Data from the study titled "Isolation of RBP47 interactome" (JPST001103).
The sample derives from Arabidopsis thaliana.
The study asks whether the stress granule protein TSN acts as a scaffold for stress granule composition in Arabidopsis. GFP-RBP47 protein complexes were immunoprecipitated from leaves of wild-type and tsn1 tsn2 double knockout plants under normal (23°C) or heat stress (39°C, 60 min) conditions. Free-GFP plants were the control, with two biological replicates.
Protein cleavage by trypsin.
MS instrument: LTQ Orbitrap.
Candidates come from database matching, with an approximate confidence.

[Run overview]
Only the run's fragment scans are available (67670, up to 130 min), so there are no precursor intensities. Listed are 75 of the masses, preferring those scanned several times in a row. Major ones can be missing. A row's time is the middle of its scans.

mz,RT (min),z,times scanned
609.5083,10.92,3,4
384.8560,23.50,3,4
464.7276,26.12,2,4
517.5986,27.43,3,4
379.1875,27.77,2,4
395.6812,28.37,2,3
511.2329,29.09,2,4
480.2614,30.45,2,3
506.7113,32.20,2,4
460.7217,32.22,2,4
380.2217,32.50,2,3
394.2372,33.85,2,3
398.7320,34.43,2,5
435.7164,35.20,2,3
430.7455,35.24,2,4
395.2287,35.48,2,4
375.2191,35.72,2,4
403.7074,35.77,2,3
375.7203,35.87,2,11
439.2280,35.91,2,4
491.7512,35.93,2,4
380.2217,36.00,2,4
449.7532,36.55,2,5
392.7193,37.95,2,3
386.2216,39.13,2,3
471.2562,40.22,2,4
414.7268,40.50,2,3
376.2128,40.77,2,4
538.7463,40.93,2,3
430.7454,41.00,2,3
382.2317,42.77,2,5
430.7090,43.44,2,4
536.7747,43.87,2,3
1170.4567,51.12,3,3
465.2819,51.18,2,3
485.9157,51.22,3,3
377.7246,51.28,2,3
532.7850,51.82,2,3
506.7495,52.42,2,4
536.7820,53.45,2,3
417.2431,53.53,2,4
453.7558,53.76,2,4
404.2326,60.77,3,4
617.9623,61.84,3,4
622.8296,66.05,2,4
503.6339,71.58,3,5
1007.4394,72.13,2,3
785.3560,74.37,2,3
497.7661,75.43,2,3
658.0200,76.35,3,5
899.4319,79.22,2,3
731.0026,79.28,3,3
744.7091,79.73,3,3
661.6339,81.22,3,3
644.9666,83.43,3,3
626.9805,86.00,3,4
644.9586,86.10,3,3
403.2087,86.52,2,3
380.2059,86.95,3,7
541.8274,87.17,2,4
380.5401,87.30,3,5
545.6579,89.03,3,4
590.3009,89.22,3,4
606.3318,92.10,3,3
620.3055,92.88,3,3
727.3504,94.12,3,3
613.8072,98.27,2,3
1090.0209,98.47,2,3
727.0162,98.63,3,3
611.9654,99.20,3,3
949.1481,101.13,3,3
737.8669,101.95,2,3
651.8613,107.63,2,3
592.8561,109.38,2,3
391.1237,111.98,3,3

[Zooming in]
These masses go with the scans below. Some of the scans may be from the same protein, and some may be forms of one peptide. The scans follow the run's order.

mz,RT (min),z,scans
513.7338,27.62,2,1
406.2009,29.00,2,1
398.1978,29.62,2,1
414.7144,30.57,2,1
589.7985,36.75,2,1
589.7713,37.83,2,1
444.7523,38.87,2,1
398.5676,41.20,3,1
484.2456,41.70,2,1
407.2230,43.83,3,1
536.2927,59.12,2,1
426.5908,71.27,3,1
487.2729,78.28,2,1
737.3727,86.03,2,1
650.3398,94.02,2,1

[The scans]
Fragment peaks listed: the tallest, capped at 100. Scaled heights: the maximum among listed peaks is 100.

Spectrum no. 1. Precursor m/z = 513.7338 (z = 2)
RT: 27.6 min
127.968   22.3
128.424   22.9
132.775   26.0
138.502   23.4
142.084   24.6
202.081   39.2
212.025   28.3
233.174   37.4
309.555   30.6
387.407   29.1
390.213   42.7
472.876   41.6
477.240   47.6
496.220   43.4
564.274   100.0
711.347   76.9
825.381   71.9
Suggested sequence: NSNFSSGASR (confident)
From: Auxin transport protein BIG (BIG, Q9SRU2)
Marked peaks:
202.08  b2
390.21  y4
477.24  y5
564.27  y6
711.35  y7
825.38  y8

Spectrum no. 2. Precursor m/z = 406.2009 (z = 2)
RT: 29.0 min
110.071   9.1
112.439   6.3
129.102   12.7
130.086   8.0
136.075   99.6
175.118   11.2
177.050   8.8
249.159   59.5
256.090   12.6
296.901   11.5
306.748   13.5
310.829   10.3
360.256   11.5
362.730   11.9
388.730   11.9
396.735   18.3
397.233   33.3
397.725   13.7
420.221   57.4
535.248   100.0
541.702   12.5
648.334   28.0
Suggested sequence: YIDASSR (fairly confident)
From: Pescadillo homolog (PES, Q9LYK7)
Marked peaks:
136.08  immonium Y
175.12  y1
249.16  a2
420.22  y4
535.25  y5
648.33  y6

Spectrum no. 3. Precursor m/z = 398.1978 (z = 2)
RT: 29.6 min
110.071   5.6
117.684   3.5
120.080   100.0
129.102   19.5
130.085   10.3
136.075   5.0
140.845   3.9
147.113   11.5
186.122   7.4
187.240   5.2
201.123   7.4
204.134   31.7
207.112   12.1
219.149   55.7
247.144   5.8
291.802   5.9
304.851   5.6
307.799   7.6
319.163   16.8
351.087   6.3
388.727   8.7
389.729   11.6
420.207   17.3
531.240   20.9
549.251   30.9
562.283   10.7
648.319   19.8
Suggested sequence: FVETDGK (confident)
From: Dolichyl-diphosphooligosaccharide--protein glycosyltransferase subunit STT3A (STT3A, Q93ZY3)
Marked peaks:
120.08  immonium F
129.10  y1-H2O
130.09  y1-NH3
147.11  y1
186.12  y2-H2O
204.13  y2
219.15  a2
247.14  b2
319.16  y3
420.21  y4
531.24  y5-H2O
549.25  y5
648.32  y6

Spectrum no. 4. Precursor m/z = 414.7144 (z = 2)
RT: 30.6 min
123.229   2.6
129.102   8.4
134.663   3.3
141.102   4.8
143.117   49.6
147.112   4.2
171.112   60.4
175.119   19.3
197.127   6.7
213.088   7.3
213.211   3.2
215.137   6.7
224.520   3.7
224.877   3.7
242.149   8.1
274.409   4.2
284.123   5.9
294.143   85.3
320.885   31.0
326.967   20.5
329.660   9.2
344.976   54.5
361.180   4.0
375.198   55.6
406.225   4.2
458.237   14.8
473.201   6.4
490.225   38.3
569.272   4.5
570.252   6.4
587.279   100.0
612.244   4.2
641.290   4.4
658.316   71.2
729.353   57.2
Suggested sequence: LGAEPEGR (confident)
From: Uncharacterized protein T26N6.16 (T26N6.16, Q9XED1)
Marked peaks:
143.12  a2
171.11  b2
175.12  y1
242.15  b3
284.12  int PEG
294.14  y5^2
329.66  y6^2
361.18  y3
458.24  y4
569.27  y5-H2O
570.25  y5-NH3
587.28  y5
641.29  y6-NH3
658.32  y6

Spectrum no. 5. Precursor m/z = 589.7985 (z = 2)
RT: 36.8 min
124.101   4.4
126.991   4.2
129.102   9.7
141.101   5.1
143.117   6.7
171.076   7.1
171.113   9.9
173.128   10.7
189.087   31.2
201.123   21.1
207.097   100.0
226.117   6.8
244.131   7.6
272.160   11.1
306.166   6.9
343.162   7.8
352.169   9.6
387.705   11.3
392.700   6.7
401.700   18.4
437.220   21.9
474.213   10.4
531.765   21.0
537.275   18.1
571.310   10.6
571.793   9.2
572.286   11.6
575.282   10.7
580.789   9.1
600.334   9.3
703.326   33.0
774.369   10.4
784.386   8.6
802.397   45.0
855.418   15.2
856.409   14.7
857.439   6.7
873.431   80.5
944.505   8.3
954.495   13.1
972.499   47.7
Suggested sequence: DKETTQVAVTS (confident)
From: Large ribosomal subunit protein uL24c (RPL24, P92959)
Marked peaks:
143.12  int VA-CO
171.11  int VA
173.13  int VT-CO
189.09  y2-H2O
201.12  int VT
207.10  y2
226.12  b2-H2O
244.13  b2
272.16  int AVT
306.17  y3
343.16  b6-H2O^2
352.17  b6^2
392.70  b7-H2O^2
401.70  b7^2
437.22  b8^2
474.21  b4
537.28  b10^2
580.79  prec-H2O^2
703.33  b6
784.39  b7-H2O
802.40  b7
855.42  b8-H2O
856.41  b8-NH3
873.43  b8
944.51  a9
954.50  b9-H2O
972.50  b9

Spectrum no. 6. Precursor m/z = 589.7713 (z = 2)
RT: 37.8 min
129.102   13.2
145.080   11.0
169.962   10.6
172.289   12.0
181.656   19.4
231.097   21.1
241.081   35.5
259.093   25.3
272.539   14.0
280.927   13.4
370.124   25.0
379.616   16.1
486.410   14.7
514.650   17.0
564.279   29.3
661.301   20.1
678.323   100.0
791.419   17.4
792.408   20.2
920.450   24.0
Suggested sequence: EEEINSMQAK (fairly confident)
From: Protein WVD2-like 5 (WDL5, Q94C48)
Marked peaks:
129.10  y1-H2O
231.10  a2
241.08  b2-H2O
259.09  b2
370.12  b3-H2O
564.28  y5
661.30  y6-NH3
678.32  y6
920.45  y8

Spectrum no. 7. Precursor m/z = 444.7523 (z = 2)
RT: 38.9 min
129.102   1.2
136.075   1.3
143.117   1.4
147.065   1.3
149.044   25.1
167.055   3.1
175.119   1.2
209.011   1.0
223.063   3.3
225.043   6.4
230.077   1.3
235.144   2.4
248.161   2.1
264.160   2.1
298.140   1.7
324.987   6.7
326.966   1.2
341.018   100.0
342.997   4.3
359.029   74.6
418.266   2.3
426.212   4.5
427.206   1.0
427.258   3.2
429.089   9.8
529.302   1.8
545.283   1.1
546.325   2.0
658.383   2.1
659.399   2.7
Suggested sequence: SAAVLSPSR with an M+1 precursor (tentative)
From: TNF receptor-associated factor homolog 1a (TRAF1A, Q8RY18), if the peptide is right
Marked peaks:
175.12  y1
529.30  b6
658.38  y6

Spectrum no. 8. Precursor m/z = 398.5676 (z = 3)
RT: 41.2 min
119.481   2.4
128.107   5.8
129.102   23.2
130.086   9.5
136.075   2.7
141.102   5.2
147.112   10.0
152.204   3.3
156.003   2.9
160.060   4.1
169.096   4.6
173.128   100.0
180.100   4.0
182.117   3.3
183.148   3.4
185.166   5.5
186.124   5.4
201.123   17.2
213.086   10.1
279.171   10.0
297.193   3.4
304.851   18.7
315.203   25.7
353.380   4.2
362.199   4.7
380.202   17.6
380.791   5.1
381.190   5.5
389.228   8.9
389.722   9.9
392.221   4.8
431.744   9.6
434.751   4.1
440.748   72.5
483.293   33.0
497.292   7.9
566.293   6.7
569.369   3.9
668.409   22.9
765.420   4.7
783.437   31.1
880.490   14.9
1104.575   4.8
Suggested sequence: TVLPDGKPAPAK (confident)
From: Protein WVD2-like 5 (WDL5, Q94C48)
Marked peaks:
129.10  y1-H2O
130.09  y1-NH3
141.10  int PA-CO
147.11  y1
169.10  int PA
173.13  a2
186.12  int GK
201.12  b2
213.09  int PD
297.19  y3-H2O
315.20  y3
392.22  y8^2
440.75  y9^2
483.29  y5
497.29  y10^2
566.29  int PDGKPA
668.41  y7
765.42  y8-H2O
783.44  y8
880.49  y9

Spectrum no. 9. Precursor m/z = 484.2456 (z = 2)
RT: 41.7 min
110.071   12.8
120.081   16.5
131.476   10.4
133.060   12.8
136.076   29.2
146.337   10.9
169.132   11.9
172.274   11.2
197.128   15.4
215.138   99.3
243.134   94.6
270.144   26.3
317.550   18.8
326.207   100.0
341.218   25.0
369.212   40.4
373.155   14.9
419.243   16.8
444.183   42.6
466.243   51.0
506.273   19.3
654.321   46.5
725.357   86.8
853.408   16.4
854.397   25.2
Suggested sequence: IEAPIHSSN (confident)
From: Large ribosomal subunit protein uL24c (RPL24, P92959)
Marked peaks:
110.07  immonium H
133.06  y1
215.14  a2
243.13  b2
419.24  int APIH
444.18  y4
654.32  y6
725.36  y7
854.40  y8

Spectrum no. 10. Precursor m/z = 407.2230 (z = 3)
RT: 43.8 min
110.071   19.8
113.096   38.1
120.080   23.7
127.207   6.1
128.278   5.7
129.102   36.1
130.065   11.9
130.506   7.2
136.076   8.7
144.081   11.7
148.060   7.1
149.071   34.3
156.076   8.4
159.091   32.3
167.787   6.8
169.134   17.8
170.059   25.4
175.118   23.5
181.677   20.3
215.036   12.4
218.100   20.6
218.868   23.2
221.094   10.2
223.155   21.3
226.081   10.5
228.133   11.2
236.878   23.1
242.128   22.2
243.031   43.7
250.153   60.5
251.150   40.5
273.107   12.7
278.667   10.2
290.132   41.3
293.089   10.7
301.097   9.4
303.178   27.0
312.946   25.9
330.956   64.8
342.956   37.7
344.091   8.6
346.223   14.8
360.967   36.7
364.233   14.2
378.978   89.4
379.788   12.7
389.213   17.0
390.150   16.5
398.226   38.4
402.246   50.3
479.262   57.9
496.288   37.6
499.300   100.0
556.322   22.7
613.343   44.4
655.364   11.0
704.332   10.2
Suggested sequence: HLLDQGGPVQR (confident)
From: Auxin transport protein BIG (BIG, Q9SRU2)
Marked peaks:
110.07  immonium H
175.12  y1
223.16  a2
250.15  y4^2
251.15  b2
278.67  y5^2
303.18  y2
346.22  b3-H2O
364.23  b3
402.25  y3
479.26  b4
499.30  y4
556.32  y5
613.34  y6
704.33  b7-NH3

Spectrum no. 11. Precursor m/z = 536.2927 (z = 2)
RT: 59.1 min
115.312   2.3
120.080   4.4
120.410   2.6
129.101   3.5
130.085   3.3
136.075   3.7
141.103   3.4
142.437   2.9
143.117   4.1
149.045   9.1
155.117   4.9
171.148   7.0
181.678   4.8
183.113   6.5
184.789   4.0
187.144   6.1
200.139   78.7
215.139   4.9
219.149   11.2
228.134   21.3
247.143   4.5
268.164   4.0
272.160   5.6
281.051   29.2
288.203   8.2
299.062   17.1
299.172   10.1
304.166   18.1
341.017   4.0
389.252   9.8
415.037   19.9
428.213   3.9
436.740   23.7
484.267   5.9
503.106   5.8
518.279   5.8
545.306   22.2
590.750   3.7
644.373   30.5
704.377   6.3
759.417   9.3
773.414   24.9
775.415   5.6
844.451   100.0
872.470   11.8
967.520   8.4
Suggested sequence: NIAEVGAEIR (confident)
From: Protein TOC75-3, chloroplastic (TOC75-3, Q9STE8)
Marked peaks:
200.14  a2
228.13  b2
288.20  y2
299.17  b3
428.21  b4
545.31  y5
644.37  y6
773.41  y7
844.45  y8

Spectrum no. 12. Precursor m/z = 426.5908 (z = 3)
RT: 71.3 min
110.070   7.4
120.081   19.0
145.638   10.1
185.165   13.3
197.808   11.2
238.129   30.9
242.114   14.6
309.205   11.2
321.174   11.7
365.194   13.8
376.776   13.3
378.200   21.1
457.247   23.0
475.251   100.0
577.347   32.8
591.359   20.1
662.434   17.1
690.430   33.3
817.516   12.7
Suggested sequence: VLGHGLLLPGSSK (fairly confident)
From: Auxin transport protein BIG (BIG, Q9SRU2)
Marked peaks:
110.07  immonium H
185.17  a2
238.13  y5^2
242.11  int PGS
321.17  y3
365.19  int LGHG
378.20  y4
475.25  y5
577.35  b6
662.43  a7
690.43  b7

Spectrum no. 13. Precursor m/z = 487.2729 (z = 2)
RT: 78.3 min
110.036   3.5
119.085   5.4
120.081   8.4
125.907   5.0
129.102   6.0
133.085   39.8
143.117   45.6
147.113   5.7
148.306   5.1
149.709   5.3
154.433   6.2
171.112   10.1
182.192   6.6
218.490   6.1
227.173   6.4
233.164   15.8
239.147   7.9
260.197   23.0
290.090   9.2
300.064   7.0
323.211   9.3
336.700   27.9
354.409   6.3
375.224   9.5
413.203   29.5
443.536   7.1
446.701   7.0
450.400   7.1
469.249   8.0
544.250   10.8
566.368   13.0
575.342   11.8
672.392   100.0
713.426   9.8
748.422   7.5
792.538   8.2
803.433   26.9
Suggested sequence: GIMPTVDLK (confident)
From: Protein WVD2-like 5 (WDL5, Q94C48)
Marked peaks:
129.10  y1-H2O
143.12  a2
147.11  y1
171.11  b2
260.20  y2
336.70  y6^2
375.22  y3
413.20  int PTVD
575.34  y5
672.39  y6
803.43  y7

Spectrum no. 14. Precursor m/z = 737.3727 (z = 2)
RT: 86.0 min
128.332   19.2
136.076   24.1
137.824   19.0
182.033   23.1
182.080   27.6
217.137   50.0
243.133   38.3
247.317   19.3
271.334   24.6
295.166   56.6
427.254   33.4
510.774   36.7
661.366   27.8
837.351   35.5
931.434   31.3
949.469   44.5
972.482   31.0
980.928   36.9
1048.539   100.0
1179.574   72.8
Suggested sequence: IEAPIHSSNVMLY (confident)
From: Large ribosomal subunit protein uL24c (RPL24, P92959)
Marked peaks:
136.08  immonium Y
182.08  y1
243.13  b2
295.17  y2
661.37  b6
949.47  b9
1048.54  b10
1179.57  b11

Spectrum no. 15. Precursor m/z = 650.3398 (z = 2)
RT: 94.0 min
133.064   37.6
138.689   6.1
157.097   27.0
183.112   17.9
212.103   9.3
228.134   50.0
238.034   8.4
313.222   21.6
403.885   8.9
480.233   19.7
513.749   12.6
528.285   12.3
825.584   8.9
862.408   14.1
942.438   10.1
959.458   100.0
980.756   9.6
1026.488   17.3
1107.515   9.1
Suggested sequence: VGALPNYGFSFK (fairly confident)
From: Protein WVD2-like 5 (WDL5, Q94C48)
Marked peaks:
157.10  b2
212.10  int PN
228.13  b3
480.23  y8^2
528.29  y4
862.41  y7
942.44  y8-NH3
959.46  y8

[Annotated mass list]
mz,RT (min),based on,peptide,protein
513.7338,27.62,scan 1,NSNFSSGASR,BIG
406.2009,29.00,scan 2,YIDASSR,PES
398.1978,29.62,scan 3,FVETDGK,STT3A
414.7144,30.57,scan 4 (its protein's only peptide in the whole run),LGAEPEGR,T26N6.16 (rests on one peptide)
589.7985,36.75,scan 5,DKETTQVAVTS,RPL24
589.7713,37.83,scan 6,EEEINSMQAK,WDL5
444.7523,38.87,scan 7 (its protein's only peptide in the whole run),SAAVLSPSR with an M+1 precursor (only a guess),"TRAF1A, if the peptide is right (rests on one peptide)"
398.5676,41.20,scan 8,TVLPDGKPAPAK,WDL5
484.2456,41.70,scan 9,IEAPIHSSN,RPL24
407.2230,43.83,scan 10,HLLDQGGPVQR,BIG
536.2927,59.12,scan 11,NIAEVGAEIR,TOC75-3
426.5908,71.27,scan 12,VLGHGLLLPGSSK,BIG
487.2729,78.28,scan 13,GIMPTVDLK,WDL5
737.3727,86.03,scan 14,IEAPIHSSNVMLY,RPL24
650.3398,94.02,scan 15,VGALPNYGFSFK,WDL5

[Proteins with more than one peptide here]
- Scans 1, 10 and 12: 3 peptides of Auxin transport protein BIG (BIG, Q9SRU2). These scans cover residues 2321-2333, 3642-3651 and 4867-4877 of its 5098 residues.
- Scans 5, 9 and 14: 3 peptides of Large ribosomal subunit protein uL24c (RPL24, P92959). These scans cover residues 129-141 and 186-196 of its 198 residues.
- Scans 6, 8, 13 and 15: 4 peptides of Protein WVD2-like 5 (WDL5, Q94C48). These scans cover residues 199-210, 233-242, 329-337 and 353-364 of its 437 residues.